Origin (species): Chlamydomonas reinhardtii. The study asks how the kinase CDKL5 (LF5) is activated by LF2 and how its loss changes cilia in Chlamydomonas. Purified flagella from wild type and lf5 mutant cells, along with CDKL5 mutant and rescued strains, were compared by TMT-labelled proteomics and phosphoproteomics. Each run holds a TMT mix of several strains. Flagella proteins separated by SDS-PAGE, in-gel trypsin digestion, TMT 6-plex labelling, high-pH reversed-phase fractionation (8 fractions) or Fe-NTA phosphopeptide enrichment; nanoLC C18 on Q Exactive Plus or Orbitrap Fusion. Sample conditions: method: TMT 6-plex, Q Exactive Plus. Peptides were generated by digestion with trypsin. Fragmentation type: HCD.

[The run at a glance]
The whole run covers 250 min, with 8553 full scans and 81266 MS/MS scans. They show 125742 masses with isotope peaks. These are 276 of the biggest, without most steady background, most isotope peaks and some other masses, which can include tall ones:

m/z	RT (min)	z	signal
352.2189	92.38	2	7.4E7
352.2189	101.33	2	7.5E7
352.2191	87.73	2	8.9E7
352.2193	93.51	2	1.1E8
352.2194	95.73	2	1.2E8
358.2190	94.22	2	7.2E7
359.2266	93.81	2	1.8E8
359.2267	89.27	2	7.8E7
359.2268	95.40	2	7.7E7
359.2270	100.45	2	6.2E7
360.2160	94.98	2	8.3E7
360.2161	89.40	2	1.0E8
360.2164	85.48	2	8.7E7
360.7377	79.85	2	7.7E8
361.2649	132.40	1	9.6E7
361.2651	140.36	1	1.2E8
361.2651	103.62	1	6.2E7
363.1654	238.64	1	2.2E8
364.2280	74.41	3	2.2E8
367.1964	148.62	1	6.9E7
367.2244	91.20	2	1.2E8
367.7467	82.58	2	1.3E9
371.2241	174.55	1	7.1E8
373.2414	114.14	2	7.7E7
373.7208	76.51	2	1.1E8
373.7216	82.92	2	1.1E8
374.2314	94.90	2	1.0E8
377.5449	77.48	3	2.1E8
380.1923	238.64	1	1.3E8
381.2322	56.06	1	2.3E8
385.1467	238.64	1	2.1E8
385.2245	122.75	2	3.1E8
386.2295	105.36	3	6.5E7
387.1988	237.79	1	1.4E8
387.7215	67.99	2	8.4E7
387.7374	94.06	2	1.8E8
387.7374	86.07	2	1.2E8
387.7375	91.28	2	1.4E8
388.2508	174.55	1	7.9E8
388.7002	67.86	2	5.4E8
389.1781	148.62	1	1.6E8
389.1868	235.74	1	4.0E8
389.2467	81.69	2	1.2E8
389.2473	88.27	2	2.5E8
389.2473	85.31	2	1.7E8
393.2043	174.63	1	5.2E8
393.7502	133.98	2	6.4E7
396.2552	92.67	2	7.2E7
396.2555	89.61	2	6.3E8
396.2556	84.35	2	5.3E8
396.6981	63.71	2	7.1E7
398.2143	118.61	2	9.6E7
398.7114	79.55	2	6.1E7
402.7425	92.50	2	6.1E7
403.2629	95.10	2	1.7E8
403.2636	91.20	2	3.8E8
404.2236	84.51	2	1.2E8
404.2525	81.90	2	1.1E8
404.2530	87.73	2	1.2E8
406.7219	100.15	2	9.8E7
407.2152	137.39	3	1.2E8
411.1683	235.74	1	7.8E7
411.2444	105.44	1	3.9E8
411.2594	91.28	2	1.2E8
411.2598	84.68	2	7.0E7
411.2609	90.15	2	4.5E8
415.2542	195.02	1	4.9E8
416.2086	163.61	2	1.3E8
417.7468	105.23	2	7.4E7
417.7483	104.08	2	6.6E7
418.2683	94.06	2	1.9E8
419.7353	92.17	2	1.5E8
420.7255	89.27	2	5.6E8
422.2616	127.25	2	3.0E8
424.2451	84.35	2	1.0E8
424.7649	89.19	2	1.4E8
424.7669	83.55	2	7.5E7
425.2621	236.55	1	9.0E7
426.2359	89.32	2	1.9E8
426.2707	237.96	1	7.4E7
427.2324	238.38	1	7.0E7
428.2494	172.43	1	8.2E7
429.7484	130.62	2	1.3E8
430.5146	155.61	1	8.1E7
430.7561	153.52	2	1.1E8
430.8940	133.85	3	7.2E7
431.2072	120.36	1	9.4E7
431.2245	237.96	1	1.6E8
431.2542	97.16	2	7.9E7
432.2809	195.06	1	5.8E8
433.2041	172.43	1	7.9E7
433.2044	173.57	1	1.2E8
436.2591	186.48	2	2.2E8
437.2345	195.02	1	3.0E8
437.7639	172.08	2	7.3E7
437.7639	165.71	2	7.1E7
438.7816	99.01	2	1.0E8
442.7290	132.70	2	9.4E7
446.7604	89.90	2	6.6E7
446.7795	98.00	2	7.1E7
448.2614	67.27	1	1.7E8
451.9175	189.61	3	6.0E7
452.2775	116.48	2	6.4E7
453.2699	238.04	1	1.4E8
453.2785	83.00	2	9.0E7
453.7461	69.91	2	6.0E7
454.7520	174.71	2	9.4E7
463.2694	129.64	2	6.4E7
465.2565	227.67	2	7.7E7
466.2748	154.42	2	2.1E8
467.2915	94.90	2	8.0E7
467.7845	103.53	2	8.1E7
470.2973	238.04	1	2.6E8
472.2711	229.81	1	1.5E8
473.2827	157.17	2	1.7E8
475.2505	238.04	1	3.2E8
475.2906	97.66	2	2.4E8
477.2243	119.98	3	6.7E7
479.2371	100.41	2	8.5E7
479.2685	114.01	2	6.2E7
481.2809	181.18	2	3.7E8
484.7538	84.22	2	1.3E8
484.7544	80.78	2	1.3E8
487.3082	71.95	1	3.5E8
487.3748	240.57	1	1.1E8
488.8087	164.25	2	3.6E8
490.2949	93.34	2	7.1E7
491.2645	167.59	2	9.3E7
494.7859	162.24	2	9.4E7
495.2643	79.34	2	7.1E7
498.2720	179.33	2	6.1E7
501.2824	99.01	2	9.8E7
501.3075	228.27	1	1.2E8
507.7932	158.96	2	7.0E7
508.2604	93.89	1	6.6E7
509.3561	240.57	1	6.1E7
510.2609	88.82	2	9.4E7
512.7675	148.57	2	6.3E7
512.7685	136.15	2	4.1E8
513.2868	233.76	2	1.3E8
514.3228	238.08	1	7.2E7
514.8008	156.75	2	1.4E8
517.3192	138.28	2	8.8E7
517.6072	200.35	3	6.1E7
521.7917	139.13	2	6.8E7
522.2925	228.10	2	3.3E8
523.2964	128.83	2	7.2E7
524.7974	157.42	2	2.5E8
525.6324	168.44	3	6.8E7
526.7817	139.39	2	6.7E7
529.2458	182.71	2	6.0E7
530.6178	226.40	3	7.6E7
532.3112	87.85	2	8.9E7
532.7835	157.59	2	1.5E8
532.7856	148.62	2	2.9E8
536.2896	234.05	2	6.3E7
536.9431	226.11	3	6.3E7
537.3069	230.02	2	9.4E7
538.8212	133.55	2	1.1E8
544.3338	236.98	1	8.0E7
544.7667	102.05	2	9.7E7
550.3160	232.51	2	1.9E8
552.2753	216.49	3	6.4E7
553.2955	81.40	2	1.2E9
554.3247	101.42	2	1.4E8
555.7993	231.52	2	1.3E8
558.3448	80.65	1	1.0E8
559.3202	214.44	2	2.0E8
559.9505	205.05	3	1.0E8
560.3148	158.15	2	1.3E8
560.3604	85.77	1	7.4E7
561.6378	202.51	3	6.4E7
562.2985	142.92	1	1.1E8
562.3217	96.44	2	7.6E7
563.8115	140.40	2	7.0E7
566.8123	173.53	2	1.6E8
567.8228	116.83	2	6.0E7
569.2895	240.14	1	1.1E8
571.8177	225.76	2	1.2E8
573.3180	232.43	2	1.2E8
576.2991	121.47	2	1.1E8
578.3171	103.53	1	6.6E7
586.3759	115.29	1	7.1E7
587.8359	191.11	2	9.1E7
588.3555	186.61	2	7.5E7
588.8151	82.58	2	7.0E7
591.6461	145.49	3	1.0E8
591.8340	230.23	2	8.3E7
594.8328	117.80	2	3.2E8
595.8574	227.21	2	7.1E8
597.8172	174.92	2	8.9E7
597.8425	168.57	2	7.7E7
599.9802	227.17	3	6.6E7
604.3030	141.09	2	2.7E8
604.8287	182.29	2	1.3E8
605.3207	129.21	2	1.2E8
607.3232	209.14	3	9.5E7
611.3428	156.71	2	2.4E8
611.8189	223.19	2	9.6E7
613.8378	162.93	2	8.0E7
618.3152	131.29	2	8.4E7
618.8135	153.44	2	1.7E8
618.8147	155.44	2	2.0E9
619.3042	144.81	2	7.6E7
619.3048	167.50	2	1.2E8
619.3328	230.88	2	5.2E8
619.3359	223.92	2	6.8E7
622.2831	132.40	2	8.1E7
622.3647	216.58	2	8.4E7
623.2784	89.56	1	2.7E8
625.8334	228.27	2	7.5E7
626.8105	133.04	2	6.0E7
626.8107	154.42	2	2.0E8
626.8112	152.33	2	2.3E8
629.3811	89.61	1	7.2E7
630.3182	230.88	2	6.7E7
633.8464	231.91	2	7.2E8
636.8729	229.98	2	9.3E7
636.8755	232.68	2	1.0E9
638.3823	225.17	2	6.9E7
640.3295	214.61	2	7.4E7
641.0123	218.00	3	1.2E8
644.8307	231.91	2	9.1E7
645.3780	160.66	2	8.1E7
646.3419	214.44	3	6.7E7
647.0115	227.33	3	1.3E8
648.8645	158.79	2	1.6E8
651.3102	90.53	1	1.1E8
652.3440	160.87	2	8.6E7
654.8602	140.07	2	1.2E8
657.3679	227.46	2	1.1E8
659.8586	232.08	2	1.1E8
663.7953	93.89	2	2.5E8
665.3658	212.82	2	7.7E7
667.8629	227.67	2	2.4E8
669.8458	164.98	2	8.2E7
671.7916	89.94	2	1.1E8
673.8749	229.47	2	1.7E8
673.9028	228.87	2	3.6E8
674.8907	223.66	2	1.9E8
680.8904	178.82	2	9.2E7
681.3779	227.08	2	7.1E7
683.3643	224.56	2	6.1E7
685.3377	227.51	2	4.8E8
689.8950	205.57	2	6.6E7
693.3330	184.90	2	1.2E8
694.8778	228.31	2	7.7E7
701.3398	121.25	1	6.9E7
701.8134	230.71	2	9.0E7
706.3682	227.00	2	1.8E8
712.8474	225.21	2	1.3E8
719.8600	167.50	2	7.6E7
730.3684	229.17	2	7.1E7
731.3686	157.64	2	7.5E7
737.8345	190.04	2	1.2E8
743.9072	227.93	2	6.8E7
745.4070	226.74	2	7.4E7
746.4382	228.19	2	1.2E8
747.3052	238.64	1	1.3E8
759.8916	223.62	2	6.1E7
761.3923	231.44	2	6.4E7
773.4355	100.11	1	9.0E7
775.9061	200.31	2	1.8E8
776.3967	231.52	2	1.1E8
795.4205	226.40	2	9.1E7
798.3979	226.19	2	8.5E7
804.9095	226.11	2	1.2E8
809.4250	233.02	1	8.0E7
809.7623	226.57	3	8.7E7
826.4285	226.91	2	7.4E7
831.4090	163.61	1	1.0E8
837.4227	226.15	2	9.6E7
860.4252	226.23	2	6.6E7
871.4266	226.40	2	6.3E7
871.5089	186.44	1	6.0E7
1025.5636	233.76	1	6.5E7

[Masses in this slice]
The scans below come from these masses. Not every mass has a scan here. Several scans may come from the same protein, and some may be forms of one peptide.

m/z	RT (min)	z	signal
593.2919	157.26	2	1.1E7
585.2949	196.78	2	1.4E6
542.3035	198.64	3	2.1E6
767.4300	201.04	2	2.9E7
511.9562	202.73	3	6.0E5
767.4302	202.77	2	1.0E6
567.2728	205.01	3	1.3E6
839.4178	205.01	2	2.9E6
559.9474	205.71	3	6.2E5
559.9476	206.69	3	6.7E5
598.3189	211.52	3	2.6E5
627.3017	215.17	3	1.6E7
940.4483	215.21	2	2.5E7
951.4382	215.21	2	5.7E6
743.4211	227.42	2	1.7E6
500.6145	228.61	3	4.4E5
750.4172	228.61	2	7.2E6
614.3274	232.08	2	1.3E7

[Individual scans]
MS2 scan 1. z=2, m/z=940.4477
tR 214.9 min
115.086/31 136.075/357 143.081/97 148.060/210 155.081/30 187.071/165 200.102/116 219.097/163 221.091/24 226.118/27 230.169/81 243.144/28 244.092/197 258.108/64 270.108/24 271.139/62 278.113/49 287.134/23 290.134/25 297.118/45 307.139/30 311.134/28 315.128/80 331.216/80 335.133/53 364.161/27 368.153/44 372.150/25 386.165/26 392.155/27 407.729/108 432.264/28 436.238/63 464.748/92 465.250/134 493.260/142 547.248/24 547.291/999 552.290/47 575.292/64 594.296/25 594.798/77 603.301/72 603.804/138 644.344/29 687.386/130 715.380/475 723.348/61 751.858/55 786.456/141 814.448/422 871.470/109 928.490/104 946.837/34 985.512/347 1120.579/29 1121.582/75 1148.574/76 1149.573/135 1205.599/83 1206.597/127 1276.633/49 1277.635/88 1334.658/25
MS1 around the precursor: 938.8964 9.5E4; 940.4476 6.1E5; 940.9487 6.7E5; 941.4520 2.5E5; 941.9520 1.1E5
Fragment ions: 148.060 [y1], 219.097 [y2], 290.134 [y3], 331.216 [b1], 432.264 [b2], 547.291 [b3], 644.344 [b4], 715.380 [b5], 814.448 [b6], 871.470 [b7], 928.490 [b8], 985.512 [b9], 1148.574 [b10], 1205.599 [b11], 1276.633 [b12], 687.386 [a5], 786.456 [a6], 1120.579 [a10], 115.086 [internal AA-CO], 143.081 [internal AA], 187.071 [internal GE], 200.102 [internal GAA], 221.091 [internal GY], 244.092 [internal GEG], 258.108 [internal AGE], 271.139 [internal VGGG], 278.113 [internal GGY], 315.128 [internal GAGE], 335.133 [internal GGGY], 136.075 [imm Y], 230.169 [whole tag]
Sequence: (tmt)-TTDPAVGGGYGAGEGAAAE
Estimated probability: 99%

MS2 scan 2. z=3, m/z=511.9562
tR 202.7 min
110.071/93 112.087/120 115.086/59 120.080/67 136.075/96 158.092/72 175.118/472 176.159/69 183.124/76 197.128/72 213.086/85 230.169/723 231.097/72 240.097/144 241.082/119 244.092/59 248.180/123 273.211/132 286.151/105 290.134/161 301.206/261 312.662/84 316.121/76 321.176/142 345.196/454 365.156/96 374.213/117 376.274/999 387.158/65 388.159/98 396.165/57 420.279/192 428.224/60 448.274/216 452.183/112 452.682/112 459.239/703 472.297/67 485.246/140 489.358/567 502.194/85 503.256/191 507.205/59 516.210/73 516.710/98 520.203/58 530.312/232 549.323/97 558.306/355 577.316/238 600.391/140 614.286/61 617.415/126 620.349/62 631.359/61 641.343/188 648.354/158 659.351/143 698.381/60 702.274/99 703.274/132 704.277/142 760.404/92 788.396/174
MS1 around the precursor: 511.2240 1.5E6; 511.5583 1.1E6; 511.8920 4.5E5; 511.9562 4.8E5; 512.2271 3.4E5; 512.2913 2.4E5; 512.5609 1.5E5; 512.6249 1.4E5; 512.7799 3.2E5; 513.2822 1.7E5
Fragment ions: 376.274 [y1], 489.358 [y2], 617.415 [y3], 345.196 [b1], 459.239 [b2], 558.306 [b3], 659.351 [b4], 788.396 [b5], 600.391 [y3-NH3], 641.343 [b4-H2O], 530.312 [a3], 631.359 [a4], 760.404 [a5], 230.169 [whole tag]
Sequence: (tmt)-DNVTEEQLK(tmt)
Estimated probability: 99%

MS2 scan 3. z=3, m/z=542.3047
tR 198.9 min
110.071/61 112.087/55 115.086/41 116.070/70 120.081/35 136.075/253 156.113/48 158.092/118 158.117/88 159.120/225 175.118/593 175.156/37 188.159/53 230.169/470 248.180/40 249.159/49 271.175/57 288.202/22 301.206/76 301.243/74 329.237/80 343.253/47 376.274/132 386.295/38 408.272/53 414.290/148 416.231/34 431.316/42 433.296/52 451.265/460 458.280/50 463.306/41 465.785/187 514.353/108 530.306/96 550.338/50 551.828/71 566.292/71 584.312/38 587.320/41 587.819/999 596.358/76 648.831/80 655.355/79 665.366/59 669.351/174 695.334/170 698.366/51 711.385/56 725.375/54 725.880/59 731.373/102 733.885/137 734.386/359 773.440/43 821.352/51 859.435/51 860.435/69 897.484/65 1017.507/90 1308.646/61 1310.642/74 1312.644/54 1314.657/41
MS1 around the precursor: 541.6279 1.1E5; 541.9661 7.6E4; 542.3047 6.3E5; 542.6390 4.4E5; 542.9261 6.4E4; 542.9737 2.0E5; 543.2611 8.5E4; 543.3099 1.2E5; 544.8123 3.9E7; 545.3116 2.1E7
Fragment ions: 175.118 [y1], 288.202 [y2], 451.265 [y3], 566.292 [y4], 695.334 [y5], 584.312 [y7++], 648.831 [y8++], 329.237 [b1], 458.280 [b2], 408.272 [b3++], 465.785 [b4++], 530.306 [b5++], 587.819 [b6++], 669.351 [b7++], 158.092 [y1-NH3], 271.175 [y2-NH3], 301.243 [a1], 112.087 [imm R-NH3], 136.075 [imm Y], 230.169 [whole tag]
Sequence: (tmt)-VEK(tmt)DEDYIR
Estimated probability: 99%
Probably co-isolated: (tmt)-EGLSDAGVDSSK(tmt)/3 at m/z 541.63, with 376.274 [y1], 416.231 [b2], 463.306 [y2], 550.338 [y3], 665.366 [y4], 731.373 [b5], 859.435 [b7]

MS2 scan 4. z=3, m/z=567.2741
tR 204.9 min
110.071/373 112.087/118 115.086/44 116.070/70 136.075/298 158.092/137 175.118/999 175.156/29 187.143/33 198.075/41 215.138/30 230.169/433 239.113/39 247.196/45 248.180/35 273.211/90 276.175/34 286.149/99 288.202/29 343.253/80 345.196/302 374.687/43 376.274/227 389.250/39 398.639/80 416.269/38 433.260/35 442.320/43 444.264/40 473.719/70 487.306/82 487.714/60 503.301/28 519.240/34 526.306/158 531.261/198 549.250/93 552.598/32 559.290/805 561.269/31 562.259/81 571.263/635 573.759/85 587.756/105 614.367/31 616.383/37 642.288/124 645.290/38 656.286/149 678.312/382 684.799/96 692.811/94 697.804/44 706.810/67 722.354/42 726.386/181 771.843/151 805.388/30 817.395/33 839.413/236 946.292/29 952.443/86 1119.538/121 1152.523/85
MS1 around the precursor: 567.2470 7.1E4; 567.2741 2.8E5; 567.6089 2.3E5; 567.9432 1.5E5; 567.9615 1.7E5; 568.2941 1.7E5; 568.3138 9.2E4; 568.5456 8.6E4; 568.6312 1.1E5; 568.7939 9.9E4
Fragment ions: 175.118 [y1], 288.202 [y2], 389.250 [y3], 526.306 [y4], 726.386 [y6], 571.263 [y9++], 678.312 [y11++], 345.196 [b1], 444.264 [b2], 559.290 [b3], 722.354 [b4], 656.286 [b9++], 706.810 [b10++], 158.092 [y1-NH3], 562.259 [y9-H2O++], 805.388 [b5-H2O], 697.804 [b10-H2O++], 416.269 [a2], 561.269 [prec-H2O+++], 187.143 [internal TI-CO], 215.138 [internal TI], 239.113 [internal HT], 110.071 [imm H], 112.087 [imm R-NH3], 136.075 [imm Y], 230.169 [whole tag]
Sequence: (tmt)-DVDYTEAEHTIR with a sodium ion in place of a proton (+21.982 Da); the site is not settled
Estimated probability: 90%

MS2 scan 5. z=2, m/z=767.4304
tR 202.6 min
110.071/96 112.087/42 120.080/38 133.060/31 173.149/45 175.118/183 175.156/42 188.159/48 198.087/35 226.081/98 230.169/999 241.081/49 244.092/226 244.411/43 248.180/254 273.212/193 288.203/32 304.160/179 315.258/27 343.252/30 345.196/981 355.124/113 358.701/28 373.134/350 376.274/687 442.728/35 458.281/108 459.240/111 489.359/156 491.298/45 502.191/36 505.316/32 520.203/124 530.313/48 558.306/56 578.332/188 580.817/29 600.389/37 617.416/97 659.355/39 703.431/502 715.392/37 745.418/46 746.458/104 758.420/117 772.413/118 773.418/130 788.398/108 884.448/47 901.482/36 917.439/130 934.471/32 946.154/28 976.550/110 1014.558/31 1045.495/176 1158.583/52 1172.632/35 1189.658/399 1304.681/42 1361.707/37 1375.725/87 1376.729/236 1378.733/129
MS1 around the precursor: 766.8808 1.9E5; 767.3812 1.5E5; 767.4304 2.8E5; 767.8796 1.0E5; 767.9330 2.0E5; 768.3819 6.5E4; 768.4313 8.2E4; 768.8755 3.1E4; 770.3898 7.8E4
Same neutral mass as scan 2, at another charge and at about the same time. Shared peaks include scan 2's b1, b2, b3, b4, b5, y1, y2 and y3.
Fragment ions: 376.274 [y1], 489.359 [y2], 617.416 [y3], 746.458 [y4], 976.550 [y6], 1189.658 [y8], 345.196 [b1], 459.240 [b2], 558.306 [b3], 659.355 [b4], 788.398 [b5], 917.439 [b6], 1045.495 [b7], 1158.583 [b8], 600.389 [y3-NH3], 1172.632 [y8-NH3], 530.313 [a3], 758.420 [prec-H2O++], 230.169 [whole tag]
Sequence: (tmt)-DNVTEEQLK(tmt)
Estimated probability: 99%

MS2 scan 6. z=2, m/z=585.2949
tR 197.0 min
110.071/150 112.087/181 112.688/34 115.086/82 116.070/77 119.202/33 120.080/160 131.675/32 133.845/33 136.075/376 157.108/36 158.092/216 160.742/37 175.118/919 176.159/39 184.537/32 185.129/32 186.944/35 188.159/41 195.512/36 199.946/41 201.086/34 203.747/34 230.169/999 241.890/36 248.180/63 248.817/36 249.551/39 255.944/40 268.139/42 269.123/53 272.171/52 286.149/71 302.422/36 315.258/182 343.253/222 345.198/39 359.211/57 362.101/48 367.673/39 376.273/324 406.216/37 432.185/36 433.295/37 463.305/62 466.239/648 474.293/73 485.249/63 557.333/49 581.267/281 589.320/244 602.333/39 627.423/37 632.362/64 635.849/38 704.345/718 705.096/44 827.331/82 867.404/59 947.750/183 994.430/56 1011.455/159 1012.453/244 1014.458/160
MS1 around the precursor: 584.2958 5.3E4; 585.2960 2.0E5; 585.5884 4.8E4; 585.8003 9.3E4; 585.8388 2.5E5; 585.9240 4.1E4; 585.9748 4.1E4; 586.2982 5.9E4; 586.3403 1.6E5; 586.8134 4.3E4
Fragment ions: 175.118 [y1], 466.239 [y3], 581.267 [y4], 827.331 [y6], 343.253 [b1], 474.293 [b2], 589.320 [b3], 704.345 [b4], 867.404 [b5], 157.108 [y1-H2O], 158.092 [y1-NH3], 286.149 [y2-NH3], 315.258 [a1], 362.101 [internal MDD], 112.087 [imm R-NH3], 136.075 [imm Y], 230.169 [whole tag]
Sequence: (tmt)-IMDDYQR
Estimated probability: 99%

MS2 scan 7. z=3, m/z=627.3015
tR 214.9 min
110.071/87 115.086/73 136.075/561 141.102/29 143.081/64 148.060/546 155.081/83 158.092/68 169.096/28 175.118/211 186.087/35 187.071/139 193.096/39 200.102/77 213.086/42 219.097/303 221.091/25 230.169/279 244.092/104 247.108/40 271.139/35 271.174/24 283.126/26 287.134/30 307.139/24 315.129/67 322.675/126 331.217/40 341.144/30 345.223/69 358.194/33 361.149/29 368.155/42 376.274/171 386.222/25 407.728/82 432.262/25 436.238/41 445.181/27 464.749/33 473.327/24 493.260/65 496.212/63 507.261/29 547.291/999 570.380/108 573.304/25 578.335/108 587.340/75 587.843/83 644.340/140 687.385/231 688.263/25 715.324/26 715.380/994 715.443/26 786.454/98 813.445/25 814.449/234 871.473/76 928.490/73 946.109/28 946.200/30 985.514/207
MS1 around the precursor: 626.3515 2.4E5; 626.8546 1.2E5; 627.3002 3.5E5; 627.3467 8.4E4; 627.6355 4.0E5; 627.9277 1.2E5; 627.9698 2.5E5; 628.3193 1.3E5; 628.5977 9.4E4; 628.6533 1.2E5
The same neutral mass as scan 1, at another charge and at about the same time. The peaks in common include that scan's b4, b5, b6, b7, b8, b9, y1 and y2.
Fragment ions: 148.060 [y1], 219.097 [y2], 331.217 [b1], 432.262 [b2], 547.291 [b3], 644.340 [b4], 715.380 [b5], 814.449 [b6], 871.473 [b7], 928.490 [b8], 985.514 [b9], 687.385 [a5], 786.454 [a6], 115.086 [internal AA-CO], 141.102 [internal PA-CO], 143.081 [internal AA], 169.096 [internal PA], 186.087 [internal GAG], 187.071 [internal GE], 193.096 [internal GY-CO], 200.102 [internal GAA], 213.086 [internal DP], 221.091 [internal GY], 244.092 [internal GEG], 271.139 [internal VGGG], 315.129 [internal GAGE], 136.075 [imm Y], 230.169 [whole tag]
Sequence: (tmt)-TTDPAVGGGYGAGEGAAAE
Estimated probability: 99%

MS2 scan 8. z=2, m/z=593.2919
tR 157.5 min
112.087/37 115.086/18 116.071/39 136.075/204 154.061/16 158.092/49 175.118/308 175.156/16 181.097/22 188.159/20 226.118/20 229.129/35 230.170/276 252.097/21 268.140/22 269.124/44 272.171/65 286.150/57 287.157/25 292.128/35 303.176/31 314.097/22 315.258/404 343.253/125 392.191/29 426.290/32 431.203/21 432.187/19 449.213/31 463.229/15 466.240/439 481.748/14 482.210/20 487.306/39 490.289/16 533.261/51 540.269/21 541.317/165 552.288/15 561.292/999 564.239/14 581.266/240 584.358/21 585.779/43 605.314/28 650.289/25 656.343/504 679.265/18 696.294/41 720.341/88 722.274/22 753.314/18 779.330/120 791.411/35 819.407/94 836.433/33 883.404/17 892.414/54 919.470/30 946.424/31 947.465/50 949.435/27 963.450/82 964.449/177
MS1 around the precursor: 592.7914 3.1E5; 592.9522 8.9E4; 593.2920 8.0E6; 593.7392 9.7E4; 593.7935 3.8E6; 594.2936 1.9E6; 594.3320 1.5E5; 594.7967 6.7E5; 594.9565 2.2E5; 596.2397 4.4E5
Against scan 6, this peptide measures about 15.99 Da heavier. Recurring here: that scan's b1, y1, y3 and y4. Moved by the same mass: scan 6's b2 to 490.289, b3 to 605.314, b4 to 720.341, b5 to 883.404.
Fragment ions: 175.118 [y1], 303.176 [y2], 466.240 [y3], 581.266 [y4], 696.294 [y5], 343.253 [b1], 490.289 [b2], 605.314 [b3], 720.341 [b4], 883.404 [b5], 158.092 [y1-NH3], 286.150 [y2-NH3], 449.213 [y3-NH3], 564.239 [y4-NH3], 679.265 [y5-NH3], 779.330 [y6-CH4SO], 426.290 [b2-CH4SO], 541.317 [b3-CH4SO], 656.343 [b4-CH4SO], 819.407 [b5-CH4SO], 947.465 [b6-CH4SO], 315.258 [a1], 561.292 [prec-CH4SO++], 112.087 [imm R-NH3], 136.075 [imm Y], 230.170 [whole tag]
Sequence: (tmt)-IM(ox)DDYQR
Estimated probability: 99%

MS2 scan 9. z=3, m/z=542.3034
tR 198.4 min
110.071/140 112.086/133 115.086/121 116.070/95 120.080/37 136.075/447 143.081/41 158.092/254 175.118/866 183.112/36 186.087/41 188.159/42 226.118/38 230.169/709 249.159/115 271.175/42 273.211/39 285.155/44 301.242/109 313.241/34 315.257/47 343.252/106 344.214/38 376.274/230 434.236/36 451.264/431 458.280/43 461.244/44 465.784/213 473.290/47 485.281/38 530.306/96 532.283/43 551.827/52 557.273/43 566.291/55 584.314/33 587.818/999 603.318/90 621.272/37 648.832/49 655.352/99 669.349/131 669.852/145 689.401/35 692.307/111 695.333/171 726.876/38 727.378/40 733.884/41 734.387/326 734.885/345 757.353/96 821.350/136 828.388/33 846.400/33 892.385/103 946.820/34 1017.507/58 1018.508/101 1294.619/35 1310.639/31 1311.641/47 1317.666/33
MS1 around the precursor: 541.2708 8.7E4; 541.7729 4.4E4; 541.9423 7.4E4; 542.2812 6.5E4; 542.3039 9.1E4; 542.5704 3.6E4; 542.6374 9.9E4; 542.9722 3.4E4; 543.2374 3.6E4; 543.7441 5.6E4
Same precursor as scan 3. Recurring here: scan 3's b6++, b7++, y1, y3, y4, y5, y7++ and y8++.
Fragment ions: 175.118 [y1], 451.264 [y3], 566.291 [y4], 695.333 [y5], 584.314 [y7++], 648.832 [y8++], 458.280 [b2], 465.784 [b4++], 530.306 [b5++], 587.818 [b6++], 669.349 [b7++], 158.092 [y1-NH3], 271.175 [y2-NH3], 434.236 [y3-NH3], 301.242 [a1], 473.290 [internal K(tmt)D], 112.086 [imm R-NH3], 136.075 [imm Y], 230.169 [whole tag], 669.852 [b7++ isotope]
Sequence: (tmt)-VEK(tmt)DEDYIR
Estimated probability: 99%

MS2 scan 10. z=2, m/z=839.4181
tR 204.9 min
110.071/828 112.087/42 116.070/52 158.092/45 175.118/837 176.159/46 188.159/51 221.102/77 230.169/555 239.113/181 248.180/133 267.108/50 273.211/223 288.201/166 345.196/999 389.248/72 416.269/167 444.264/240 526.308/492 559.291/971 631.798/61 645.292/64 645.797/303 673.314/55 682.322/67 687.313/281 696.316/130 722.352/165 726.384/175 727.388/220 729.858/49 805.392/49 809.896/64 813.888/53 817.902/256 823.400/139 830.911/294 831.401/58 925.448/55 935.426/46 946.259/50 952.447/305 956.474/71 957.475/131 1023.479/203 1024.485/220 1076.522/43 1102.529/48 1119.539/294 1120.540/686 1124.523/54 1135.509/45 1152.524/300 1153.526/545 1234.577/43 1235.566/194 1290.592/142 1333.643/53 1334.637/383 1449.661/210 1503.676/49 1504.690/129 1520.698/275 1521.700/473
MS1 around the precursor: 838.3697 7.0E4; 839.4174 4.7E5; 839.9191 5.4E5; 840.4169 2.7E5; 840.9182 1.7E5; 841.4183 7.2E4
Compared with scan 4, the neutral mass is about 21.98 Da lighter. The peaks in common include scan 4's b2, b3, b4, y1, y2, y3, y4 and y6. Moved by the same mass, divided by the ion's charge: scan 4's b9++ to 645.292.
Fragment ions: 175.118 [y1], 288.201 [y2], 389.248 [y3], 526.308 [y4], 726.384 [y6], 956.474 [y8], 1119.539 [y9], 1234.577 [y10], 1333.643 [y11], 345.196 [b1], 444.264 [b2], 559.291 [b3], 722.352 [b4], 823.400 [b5], 952.447 [b6], 1023.479 [b7], 1152.524 [b8], 645.292 [b9++], 158.092 [y1-NH3], 805.392 [b5-H2O], 416.269 [a2], 1124.523 [a8], 221.102 [internal HT-H2O], 239.113 [internal HT], 267.108 [internal EH], 110.071 [imm H], 112.087 [imm R-NH3], 230.169 [whole tag], 1024.485 [b7 isotope]
Sequence: (tmt)-DVDYTEAEHTIR
Estimated probability: 99%

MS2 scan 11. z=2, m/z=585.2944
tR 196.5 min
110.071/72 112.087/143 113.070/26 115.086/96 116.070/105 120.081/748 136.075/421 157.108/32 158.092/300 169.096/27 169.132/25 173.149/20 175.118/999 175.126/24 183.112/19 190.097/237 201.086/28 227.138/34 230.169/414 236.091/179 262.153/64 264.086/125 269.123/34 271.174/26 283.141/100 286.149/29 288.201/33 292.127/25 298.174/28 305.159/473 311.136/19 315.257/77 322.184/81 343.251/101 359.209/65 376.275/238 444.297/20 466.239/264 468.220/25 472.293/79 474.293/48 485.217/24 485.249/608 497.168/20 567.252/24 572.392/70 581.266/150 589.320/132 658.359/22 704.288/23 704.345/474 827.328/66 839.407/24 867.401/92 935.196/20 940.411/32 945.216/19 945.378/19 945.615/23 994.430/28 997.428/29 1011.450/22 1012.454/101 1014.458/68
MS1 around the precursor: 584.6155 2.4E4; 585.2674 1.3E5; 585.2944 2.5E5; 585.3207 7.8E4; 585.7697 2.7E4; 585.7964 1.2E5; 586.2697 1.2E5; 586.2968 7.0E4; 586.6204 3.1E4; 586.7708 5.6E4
Same precursor as scan 6. The peaks in common include scan 6's b2, b3, b4, b5, y1, y3, y4 and y6.
Fragment ions: 175.118 [y1], 466.239 [y3], 581.266 [y4], 827.328 [y6], 343.251 [b1], 474.293 [b2], 589.320 [b3], 704.345 [b4], 867.401 [b5], 157.108 [y1-H2O], 158.092 [y1-NH3], 286.149 [y2-NH3], 315.257 [a1], 112.087 [imm R-NH3], 136.075 [imm Y], 230.169 [whole tag]
Sequence: (tmt)-IMDDYQR
Estimated probability: 98%

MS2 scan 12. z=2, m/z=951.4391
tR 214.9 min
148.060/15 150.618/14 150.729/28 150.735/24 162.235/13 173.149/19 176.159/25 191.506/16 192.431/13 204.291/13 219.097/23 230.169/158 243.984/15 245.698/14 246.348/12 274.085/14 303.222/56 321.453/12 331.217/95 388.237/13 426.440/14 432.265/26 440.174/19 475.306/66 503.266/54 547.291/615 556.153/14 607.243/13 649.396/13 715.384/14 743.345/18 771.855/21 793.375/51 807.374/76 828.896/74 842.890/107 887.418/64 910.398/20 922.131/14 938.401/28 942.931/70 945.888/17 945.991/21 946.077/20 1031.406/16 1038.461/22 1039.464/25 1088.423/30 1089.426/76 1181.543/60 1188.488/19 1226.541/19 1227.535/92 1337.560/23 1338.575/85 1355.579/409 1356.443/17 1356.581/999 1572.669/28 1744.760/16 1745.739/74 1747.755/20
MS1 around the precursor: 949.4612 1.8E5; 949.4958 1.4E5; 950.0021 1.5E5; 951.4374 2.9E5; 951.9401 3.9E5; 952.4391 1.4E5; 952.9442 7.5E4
Fragment ions: 148.060 [y1], 219.097 [y2], 1031.406 [y12], 1088.423 [y13], 1355.579 [y16], 331.217 [b1], 432.265 [b2], 547.291 [b3], 715.384 [b5], 1337.560 [y16-H2O], 303.222 [a1], 942.931 [prec-NH3++], 230.169 [whole tag]
Sequence: (tmt)-TTDPAVGGGYGAGEGAAAE and a sodium ion in place of a proton (+21.982 Da), position not fixed by the fragments
Estimated probability: 40%

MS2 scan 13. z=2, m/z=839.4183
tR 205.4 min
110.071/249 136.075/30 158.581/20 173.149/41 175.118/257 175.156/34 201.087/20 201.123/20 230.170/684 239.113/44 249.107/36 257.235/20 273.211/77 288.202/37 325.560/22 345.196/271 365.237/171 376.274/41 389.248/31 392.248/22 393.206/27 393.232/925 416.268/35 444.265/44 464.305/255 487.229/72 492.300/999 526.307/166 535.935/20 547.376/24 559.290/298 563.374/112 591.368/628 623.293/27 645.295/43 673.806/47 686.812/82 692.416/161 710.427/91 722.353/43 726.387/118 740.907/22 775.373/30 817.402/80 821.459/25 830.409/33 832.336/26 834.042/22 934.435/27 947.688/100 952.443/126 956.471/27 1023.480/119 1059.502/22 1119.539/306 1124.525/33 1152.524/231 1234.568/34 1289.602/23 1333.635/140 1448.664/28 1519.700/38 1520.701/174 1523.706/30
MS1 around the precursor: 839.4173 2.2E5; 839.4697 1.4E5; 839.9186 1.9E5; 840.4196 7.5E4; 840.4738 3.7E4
Same precursor as scan 10. Recurring here: scan 10's y2, y3, y4, y6, y8, y9, y10 and y11.
Fragment ions: 175.118 [y1], 288.202 [y2], 389.248 [y3], 526.307 [y4], 726.387 [y6], 956.471 [y8], 1119.539 [y9], 1234.568 [y10], 1333.635 [y11], 345.196 [b1], 444.265 [b2], 559.290 [b3], 722.353 [b4], 952.443 [b6], 1023.480 [b7], 1152.524 [b8], 645.295 [b9++], 934.435 [b6-H2O], 686.812 [b10-H2O++], 416.268 [a2], 1124.525 [a8], 830.409 [prec-H2O++], 110.071 [imm H], 136.075 [imm Y], 230.170 [whole tag]
Sequence: (tmt)-DVDYTEAEHTIR
Estimated probability: 99%

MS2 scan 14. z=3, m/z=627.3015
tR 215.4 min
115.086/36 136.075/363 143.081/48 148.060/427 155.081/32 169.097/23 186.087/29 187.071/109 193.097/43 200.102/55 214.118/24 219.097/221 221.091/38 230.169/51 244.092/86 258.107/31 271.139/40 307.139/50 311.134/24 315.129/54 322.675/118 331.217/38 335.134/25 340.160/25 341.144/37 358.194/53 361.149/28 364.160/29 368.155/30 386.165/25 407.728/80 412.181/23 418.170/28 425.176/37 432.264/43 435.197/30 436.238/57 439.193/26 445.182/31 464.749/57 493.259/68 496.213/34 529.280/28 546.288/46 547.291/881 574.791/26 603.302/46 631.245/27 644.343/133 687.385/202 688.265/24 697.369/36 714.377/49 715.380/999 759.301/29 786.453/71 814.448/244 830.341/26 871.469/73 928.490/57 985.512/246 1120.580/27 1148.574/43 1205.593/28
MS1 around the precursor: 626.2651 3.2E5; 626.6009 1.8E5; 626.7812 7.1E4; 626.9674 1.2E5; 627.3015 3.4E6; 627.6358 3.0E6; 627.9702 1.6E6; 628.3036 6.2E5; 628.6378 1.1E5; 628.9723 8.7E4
The same precursor as scan 7. Shared peaks include scan 7's b4, b5, b6, b7, b8, b9, y1 and y2.
Fragment ions: 148.060 [y1], 219.097 [y2], 331.217 [b1], 432.264 [b2], 547.291 [b3], 644.343 [b4], 715.380 [b5], 814.448 [b6], 871.469 [b7], 928.490 [b8], 985.512 [b9], 1148.574 [b10], 1205.593 [b11], 529.280 [b3-H2O], 697.369 [b5-H2O], 687.385 [a5], 786.453 [a6], 1120.580 [a10], 115.086 [internal AA-CO], 143.081 [internal AA], 169.097 [internal PA], 186.087 [internal GAG], 187.071 [internal GE], 193.097 [internal GY-CO], 200.102 [internal GAA], 214.118 [internal VGG], 221.091 [internal GY], 244.092 [internal GEG], 258.107 [internal AGE], 271.139 [internal VGGG], 315.129 [internal GAGE], 335.134 [internal GGGY], 136.075 [imm Y], 230.169 [whole tag]
Sequence: (tmt)-TTDPAVGGGYGAGEGAAAE
Estimated probability: 99%

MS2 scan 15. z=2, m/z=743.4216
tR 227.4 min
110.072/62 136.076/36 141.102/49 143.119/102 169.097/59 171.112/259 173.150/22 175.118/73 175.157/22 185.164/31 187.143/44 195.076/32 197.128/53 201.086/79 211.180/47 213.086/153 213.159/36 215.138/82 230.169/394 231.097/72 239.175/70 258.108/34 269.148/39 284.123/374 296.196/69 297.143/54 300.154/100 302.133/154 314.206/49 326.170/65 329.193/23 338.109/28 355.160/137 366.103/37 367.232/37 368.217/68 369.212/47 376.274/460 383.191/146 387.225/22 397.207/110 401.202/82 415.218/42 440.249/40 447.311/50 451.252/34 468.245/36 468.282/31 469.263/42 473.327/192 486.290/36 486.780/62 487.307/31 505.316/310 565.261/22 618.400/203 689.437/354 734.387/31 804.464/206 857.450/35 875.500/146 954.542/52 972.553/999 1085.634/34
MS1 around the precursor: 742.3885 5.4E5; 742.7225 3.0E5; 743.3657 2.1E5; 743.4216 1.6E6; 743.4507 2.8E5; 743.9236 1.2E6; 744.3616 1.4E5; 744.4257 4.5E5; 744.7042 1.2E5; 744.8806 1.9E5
Fragment ions: 376.274 [y1], 505.316 [y2], 618.400 [y3], 689.437 [y4], 804.464 [y5], 875.500 [y6], 972.553 [y7], 486.780 [y7++], 1085.634 [y8], 171.112 [b2], 300.154 [b3], 401.202 [b4], 487.307 [y2-H2O], 954.542 [y7-H2O], 383.191 [b4-H2O], 143.119 [a2], 141.102 [internal PA-CO], 169.097 [internal PA], 187.143 [internal TL-CO], 197.128 [internal TL-H2O], 201.086 [internal AE], 213.086 [internal ET-H2O], 215.138 [internal TL], 231.097 [internal ET], 258.108 [internal ADA], 284.123 [internal PAD], 302.133 [internal AET], 355.160 [internal PADA], 397.207 [internal LPAD], 415.218 [internal AETL], 468.245 [internal PADAL], 230.169 [whole tag]
Sequence: VAETLPADALEK(tmt)
Estimated probability: 99%

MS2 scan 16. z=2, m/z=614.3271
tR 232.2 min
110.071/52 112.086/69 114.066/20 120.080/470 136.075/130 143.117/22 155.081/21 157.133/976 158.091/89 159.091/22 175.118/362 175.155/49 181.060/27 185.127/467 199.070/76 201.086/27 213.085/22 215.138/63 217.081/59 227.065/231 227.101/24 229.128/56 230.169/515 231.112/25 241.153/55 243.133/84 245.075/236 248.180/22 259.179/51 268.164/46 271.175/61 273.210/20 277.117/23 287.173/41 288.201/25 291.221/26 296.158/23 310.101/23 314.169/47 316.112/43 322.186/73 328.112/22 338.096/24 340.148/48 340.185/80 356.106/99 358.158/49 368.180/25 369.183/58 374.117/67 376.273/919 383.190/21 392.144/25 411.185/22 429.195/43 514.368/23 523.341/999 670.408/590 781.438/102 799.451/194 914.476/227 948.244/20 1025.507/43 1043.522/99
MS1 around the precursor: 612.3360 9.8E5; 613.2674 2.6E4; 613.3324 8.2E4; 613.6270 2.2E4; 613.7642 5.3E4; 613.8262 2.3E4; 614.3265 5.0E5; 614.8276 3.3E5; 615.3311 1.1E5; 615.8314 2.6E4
Fragment ions: 376.273 [y1], 523.341 [y2], 670.408 [y3], 799.451 [y4], 914.476 [y5], 1043.522 [y6], 185.127 [b2], 314.169 [b3], 429.195 [b4], 781.438 [y4-H2O], 1025.507 [y6-H2O], 296.158 [b3-H2O], 411.185 [b4-H2O], 157.133 [a2], 215.138 [internal LE-CO], 217.081 [internal ED-CO], 227.065 [internal ED-H2O], 243.133 [internal LE], 245.075 [internal ED], 277.117 [internal EF], 340.148 [internal LED-H2O], 356.106 [internal EDE-H2O], 358.158 [internal LED], 374.117 [internal EDE], 392.144 [internal DEF], 120.080 [imm F], 230.169 [whole tag]
Sequence: ALEDEFFK(tmt)
Estimated probability: 99%

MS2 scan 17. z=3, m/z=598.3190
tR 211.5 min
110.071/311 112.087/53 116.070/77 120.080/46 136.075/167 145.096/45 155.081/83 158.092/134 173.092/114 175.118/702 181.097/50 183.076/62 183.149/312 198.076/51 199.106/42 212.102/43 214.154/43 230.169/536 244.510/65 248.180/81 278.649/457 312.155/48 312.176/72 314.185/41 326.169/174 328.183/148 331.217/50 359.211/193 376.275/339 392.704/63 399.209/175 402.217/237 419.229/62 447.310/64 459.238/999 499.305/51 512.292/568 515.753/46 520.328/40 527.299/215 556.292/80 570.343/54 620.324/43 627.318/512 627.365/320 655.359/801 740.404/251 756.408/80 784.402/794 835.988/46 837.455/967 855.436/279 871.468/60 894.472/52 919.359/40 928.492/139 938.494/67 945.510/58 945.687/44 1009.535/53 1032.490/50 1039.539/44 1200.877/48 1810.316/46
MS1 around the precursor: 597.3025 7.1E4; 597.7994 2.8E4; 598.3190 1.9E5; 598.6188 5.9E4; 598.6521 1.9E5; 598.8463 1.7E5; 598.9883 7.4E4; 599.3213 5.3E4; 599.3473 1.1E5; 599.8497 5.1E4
Fragment ions: 175.118 [y1], 312.176 [y2], 399.209 [y3], 512.292 [y4], 627.318 [y5], 740.404 [y6], 837.455 [y7], 419.229 [y7++], 938.494 [y8], 1009.535 [y9], 402.217 [b2], 459.238 [b3], 556.292 [b4], 655.359 [b5], 784.402 [b6], 855.436 [b7], 158.092 [y1-NH3], 627.365 [a5], 756.408 [a6], 145.096 [internal AT-CO], 155.081 [internal GP], 173.092 [internal AT], 181.097 [internal TP-H2O], 199.106 [internal TP], 326.169 [internal PVE], 110.071 [imm H], 112.087 [imm R-NH3], 230.169 [whole tag]
Sequence: (tmt)-GN(deam)GPVEATPIDISHR
Estimated probability: 98%

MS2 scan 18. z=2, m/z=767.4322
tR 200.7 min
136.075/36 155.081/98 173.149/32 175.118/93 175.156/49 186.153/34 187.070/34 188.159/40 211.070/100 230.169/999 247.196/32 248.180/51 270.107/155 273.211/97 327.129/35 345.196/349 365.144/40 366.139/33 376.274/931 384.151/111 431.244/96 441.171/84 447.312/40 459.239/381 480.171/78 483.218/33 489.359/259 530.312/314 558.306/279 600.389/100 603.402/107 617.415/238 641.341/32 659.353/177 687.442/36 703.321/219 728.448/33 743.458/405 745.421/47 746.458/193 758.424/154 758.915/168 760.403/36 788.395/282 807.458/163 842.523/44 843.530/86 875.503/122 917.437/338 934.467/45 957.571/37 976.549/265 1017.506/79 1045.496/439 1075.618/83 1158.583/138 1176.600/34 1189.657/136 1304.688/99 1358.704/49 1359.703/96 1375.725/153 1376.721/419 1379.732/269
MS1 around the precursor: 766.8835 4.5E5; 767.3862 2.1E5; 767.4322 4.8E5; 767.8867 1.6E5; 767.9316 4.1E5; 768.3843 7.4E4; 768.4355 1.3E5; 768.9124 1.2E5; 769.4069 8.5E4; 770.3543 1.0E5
Same neutral mass as scan 2, in a different charge state, but 2 min earlier. Shared peaks include scan 2's b1, b2, b3, b4, b5, y1, y2 and y3.
Fragment ions: 376.274 [y1], 489.359 [y2], 617.415 [y3], 746.458 [y4], 875.503 [y5], 976.549 [y6], 1075.618 [y7], 1189.657 [y8], 345.196 [b1], 459.239 [b2], 558.306 [b3], 659.353 [b4], 788.395 [b5], 917.437 [b6], 1045.496 [b7], 1158.583 [b8], 600.389 [y3-NH3], 728.448 [y4-H2O], 641.341 [b4-H2O], 431.244 [a2], 530.312 [a3], 760.403 [a5], 1017.506 [a7], 758.424 [prec-H2O++], 758.915 [prec-NH3++], 230.169 [whole tag]
Sequence: (tmt)-DNVTEEQLK(tmt)
Estimated probability: 99%

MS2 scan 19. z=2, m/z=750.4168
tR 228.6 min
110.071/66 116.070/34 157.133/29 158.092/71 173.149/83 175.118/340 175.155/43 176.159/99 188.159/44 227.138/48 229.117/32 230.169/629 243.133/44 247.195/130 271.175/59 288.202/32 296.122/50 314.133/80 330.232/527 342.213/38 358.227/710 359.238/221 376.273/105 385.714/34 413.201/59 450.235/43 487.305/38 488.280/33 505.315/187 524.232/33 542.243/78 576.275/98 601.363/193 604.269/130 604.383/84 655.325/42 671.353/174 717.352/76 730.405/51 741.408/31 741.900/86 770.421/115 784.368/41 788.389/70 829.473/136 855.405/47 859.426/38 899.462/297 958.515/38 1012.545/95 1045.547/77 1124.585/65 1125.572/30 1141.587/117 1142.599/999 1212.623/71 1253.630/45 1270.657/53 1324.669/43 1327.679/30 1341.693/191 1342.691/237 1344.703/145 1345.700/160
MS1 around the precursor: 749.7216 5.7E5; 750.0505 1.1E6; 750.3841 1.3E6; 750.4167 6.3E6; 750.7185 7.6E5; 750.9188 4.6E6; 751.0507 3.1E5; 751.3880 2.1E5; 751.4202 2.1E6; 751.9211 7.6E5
Fragment ions: 175.118 [y1], 288.202 [y2], 359.238 [y3], 488.280 [y4], 601.363 [y5], 730.405 [y6], 829.473 [y7], 958.515 [y8], 1045.547 [y9], 1142.599 [y10], 358.227 [b1], 671.353 [b4], 770.421 [b5], 899.462 [b6], 1012.545 [b7], 1141.587 [b8], 1212.623 [b9], 158.092 [y1-NH3], 271.175 [y2-NH3], 342.213 [y3-NH3], 1124.585 [y10-H2O], 1125.572 [y10-NH3], 330.232 [a1], 741.408 [prec-H2O++], 741.900 [prec-NH3++], 229.117 [internal EV], 243.133 [internal EL], 296.122 [internal PSE-H2O], 314.133 [internal PSE], 413.201 [internal PSEV], 542.243 [internal PSEVE], 655.325 [internal PSEVEL], 230.169 [whole tag]
Sequence: (tmt)-QPSEVELEALR
Estimated probability: 99%

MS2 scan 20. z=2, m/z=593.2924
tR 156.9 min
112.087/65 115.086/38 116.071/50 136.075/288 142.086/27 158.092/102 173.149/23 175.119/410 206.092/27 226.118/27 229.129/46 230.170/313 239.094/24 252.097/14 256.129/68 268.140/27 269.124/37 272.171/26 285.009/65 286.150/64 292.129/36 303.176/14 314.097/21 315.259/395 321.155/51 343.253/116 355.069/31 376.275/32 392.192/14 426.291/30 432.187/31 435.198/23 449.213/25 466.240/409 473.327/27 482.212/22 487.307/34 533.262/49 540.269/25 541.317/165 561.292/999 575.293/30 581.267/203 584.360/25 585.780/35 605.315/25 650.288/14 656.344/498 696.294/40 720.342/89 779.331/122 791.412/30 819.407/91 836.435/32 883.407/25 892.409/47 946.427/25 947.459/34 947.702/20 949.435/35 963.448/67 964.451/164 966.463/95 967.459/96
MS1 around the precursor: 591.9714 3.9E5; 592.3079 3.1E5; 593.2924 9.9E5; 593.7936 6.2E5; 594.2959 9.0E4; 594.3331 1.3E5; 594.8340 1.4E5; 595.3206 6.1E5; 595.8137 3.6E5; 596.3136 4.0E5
Same precursor as scan 8. Recurring here: scan 8's b3, b4, b5, y1, y2, y3, y4 and y5.
Fragment ions: 175.119 [y1], 303.176 [y2], 466.240 [y3], 581.267 [y4], 696.294 [y5], 343.253 [b1], 605.315 [b3], 720.342 [b4], 883.407 [b5], 158.092 [y1-NH3], 286.150 [y2-NH3], 449.213 [y3-NH3], 779.331 [y6-CH4SO], 426.291 [b2-CH4SO], 541.317 [b3-CH4SO], 656.344 [b4-CH4SO], 819.407 [b5-CH4SO], 947.459 [b6-CH4SO], 315.259 [a1], 561.292 [prec-CH4SO++], 112.087 [imm R-NH3], 136.075 [imm Y], 230.170 [whole tag]
Sequence: (tmt)-IM(ox)DDYQR
Estimated probability: 99%

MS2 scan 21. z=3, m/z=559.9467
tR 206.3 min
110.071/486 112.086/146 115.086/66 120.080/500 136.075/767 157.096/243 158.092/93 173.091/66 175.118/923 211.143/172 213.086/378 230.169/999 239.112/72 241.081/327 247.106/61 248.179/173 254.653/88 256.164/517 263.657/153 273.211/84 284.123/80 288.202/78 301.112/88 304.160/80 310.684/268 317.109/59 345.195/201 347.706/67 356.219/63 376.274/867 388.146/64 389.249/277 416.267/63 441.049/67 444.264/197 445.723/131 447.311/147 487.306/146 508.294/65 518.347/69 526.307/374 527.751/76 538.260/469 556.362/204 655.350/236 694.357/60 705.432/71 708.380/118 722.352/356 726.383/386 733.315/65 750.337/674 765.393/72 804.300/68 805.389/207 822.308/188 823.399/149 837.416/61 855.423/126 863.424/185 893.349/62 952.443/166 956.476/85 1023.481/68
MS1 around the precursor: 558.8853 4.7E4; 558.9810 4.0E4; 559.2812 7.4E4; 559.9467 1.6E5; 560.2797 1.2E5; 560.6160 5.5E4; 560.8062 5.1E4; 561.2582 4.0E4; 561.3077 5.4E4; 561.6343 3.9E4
The same neutral mass as scan 10, at another charge. Recurring here: scan 10's b6, b7, y1, y2, y3, y4, y6 and y8.
Fragment ions: 175.118 [y1], 288.202 [y2], 389.249 [y3], 526.307 [y4], 263.657 [y4++], 655.350 [y5], 726.383 [y6], 855.423 [y7], 956.476 [y8], 345.195 [b1], 444.264 [b2], 722.352 [b4], 823.399 [b5], 952.443 [b6], 1023.481 [b7], 158.092 [y1-NH3], 508.294 [y4-H2O], 254.653 [y4-H2O++], 708.380 [y6-H2O], 837.416 [y7-H2O], 805.389 [b5-H2O], 416.267 [a2], 694.357 [a4], 239.112 [internal HT], 110.071 [imm H], 112.086 [imm R-NH3], 136.075 [imm Y], 230.169 [whole tag]
Sequence: (tmt)-DVDYTEAEHTIR
Estimated probability: 99%

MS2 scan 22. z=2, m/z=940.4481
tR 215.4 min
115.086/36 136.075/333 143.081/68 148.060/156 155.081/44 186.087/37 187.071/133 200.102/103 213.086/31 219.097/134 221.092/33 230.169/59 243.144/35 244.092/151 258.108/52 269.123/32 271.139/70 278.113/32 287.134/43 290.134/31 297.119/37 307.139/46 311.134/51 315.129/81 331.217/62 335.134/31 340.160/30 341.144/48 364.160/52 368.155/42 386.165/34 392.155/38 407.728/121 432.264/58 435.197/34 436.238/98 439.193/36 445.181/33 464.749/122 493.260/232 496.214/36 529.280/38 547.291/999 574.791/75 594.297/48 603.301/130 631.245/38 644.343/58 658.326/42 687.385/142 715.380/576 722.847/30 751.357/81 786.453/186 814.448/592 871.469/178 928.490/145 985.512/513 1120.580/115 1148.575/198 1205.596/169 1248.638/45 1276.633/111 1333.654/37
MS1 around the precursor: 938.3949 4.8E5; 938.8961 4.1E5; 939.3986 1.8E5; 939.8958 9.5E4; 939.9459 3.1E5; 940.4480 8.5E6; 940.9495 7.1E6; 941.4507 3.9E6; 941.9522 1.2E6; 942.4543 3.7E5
The same precursor as scan 1. The peaks in common include that scan's b8, b9, b10, b11, b12, y1, y2 and y3.
Fragment ions: 148.060 [y1], 219.097 [y2], 290.134 [y3], 331.217 [b1], 432.264 [b2], 547.291 [b3], 644.343 [b4], 715.380 [b5], 814.448 [b6], 871.469 [b7], 928.490 [b8], 985.512 [b9], 1148.575 [b10], 1205.596 [b11], 1276.633 [b12], 1333.654 [b13], 529.280 [b3-H2O], 687.385 [a5], 786.453 [a6], 1120.580 [a10], 1248.638 [a12], 115.086 [internal AA-CO], 143.081 [internal AA], 186.087 [internal GAG], 187.071 [internal GE], 200.102 [internal GAA], 213.086 [internal DP], 221.092 [internal GY], 244.092 [internal GEG], 258.108 [internal AGE], 271.139 [internal VGGG], 278.113 [internal GGY], 315.129 [internal GAGE], 335.134 [internal GGGY], 136.075 [imm Y], 230.169 [whole tag]
Sequence: (tmt)-TTDPAVGGGYGAGEGAAAE
Estimated probability: 99%

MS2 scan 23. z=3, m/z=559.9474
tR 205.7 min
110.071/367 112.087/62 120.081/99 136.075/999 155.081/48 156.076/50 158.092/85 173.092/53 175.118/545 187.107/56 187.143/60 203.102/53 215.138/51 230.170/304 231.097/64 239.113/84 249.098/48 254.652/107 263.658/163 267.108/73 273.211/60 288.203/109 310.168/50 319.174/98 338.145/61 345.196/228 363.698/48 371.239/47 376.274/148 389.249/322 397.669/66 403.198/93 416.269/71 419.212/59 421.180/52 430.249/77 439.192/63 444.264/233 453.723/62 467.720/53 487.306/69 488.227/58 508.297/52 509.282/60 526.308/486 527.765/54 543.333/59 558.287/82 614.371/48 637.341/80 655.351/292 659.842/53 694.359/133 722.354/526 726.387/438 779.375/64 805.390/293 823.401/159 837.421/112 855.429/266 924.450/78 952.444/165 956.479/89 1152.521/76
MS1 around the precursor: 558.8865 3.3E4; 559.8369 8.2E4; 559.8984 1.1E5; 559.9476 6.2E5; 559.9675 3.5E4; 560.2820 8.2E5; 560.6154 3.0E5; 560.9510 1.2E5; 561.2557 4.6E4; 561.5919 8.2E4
Same neutral mass as scan 10, in a different charge state. Shared peaks include that scan's b6, b8, y1, y2, y3, y4, y6 and y8.
Fragment ions: 175.118 [y1], 288.203 [y2], 389.249 [y3], 526.308 [y4], 263.658 [y4++], 655.351 [y5], 726.387 [y6], 363.698 [y6++], 855.429 [y7], 956.479 [y8], 345.196 [b1], 444.264 [b2], 722.354 [b4], 823.401 [b5], 952.444 [b6], 1152.521 [b8], 158.092 [y1-NH3], 371.239 [y3-H2O], 508.297 [y4-H2O], 509.282 [y4-NH3], 254.652 [y4-H2O++], 637.341 [y5-H2O], 319.174 [y5-H2O++], 837.421 [y7-H2O], 419.212 [y7-H2O++], 805.390 [b5-H2O], 416.269 [a2], 694.359 [a4], 924.450 [a6], 187.143 [internal TI-CO], 203.102 [internal TE-CO], 215.138 [internal TI], 231.097 [internal TE], 239.113 [internal HT], 249.098 [internal EH-H2O], 267.108 [internal EH], 338.145 [internal AEH], 439.192 [internal AEHT], 110.071 [imm H], 112.087 [imm R-NH3], 136.075 [imm Y], 230.170 [whole tag]
Sequence: (tmt)-DVDYTEAEHTIR
Estimated probability: 99%

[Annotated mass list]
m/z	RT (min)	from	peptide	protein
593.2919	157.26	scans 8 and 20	(tmt)-IM(ox)DDYQR	Flagellar associated protein (A0A2K3DX53)
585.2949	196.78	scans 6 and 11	(tmt)-IMDDYQR	Flagellar associated protein (A0A2K3DX53)
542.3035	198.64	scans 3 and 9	(tmt)-VEK(tmt)DEDYIR	ODA6
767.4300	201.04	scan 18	(tmt)-DNVTEEQLK(tmt)	ODA6
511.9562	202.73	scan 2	(tmt)-DNVTEEQLK(tmt)	ODA6
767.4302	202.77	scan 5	(tmt)-DNVTEEQLK(tmt)	ODA6
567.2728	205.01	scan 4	(tmt)-DVDYTEAEHTIR, carrying a sodium ion in place of a proton (+21.982 Da) at an undetermined site	ODA6
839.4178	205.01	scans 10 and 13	(tmt)-DVDYTEAEHTIR	ODA6
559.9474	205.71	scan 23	(tmt)-DVDYTEAEHTIR	ODA6
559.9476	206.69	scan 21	(tmt)-DVDYTEAEHTIR	ODA6
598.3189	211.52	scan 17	(tmt)-GN(deam)GPVEATPIDISHR	ODA6
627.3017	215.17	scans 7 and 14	(tmt)-TTDPAVGGGYGAGEGAAAE	ODA6
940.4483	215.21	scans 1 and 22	(tmt)-TTDPAVGGGYGAGEGAAAE	ODA6
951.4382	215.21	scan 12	(tmt)-TTDPAVGGGYGAGEGAAAE, carrying a sodium ion in place of a proton (+21.982 Da) at an undetermined site (only a guess)	ODA6, if the peptide is right
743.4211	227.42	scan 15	VAETLPADALEK(tmt)	NAD(P)H dehydrogenase (quinone) (A8I0H0)
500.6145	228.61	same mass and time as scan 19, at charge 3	(tmt)-QPSEVELEALR	NAD(P)H dehydrogenase (quinone) (A8I0H0)
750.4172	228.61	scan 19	(tmt)-QPSEVELEALR	NAD(P)H dehydrogenase (quinone) (A8I0H0)
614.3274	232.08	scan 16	ALEDEFFK(tmt)	ODA6

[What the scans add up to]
- Scans 1, 2, 3, 4, 5, 7, 9, 10, 13, 14, 16, 17, 18, 21, 22 and 23: 6 peptides of Dynein, 70 kDa intermediate chain, flagellar outer arm (ODA6, P27766). These scans cover residues 84-95, 100-108, 249-263 and 532-567 of its 567 residues. Scan 12 may belong here too.
- Scans 15 and 19: 2 peptides of NAD(P)H dehydrogenase (quinone) (CHLRE_10g456000v5, A8I0H0). These scans cover residues 116-127 and 254-264 of its 279 residues.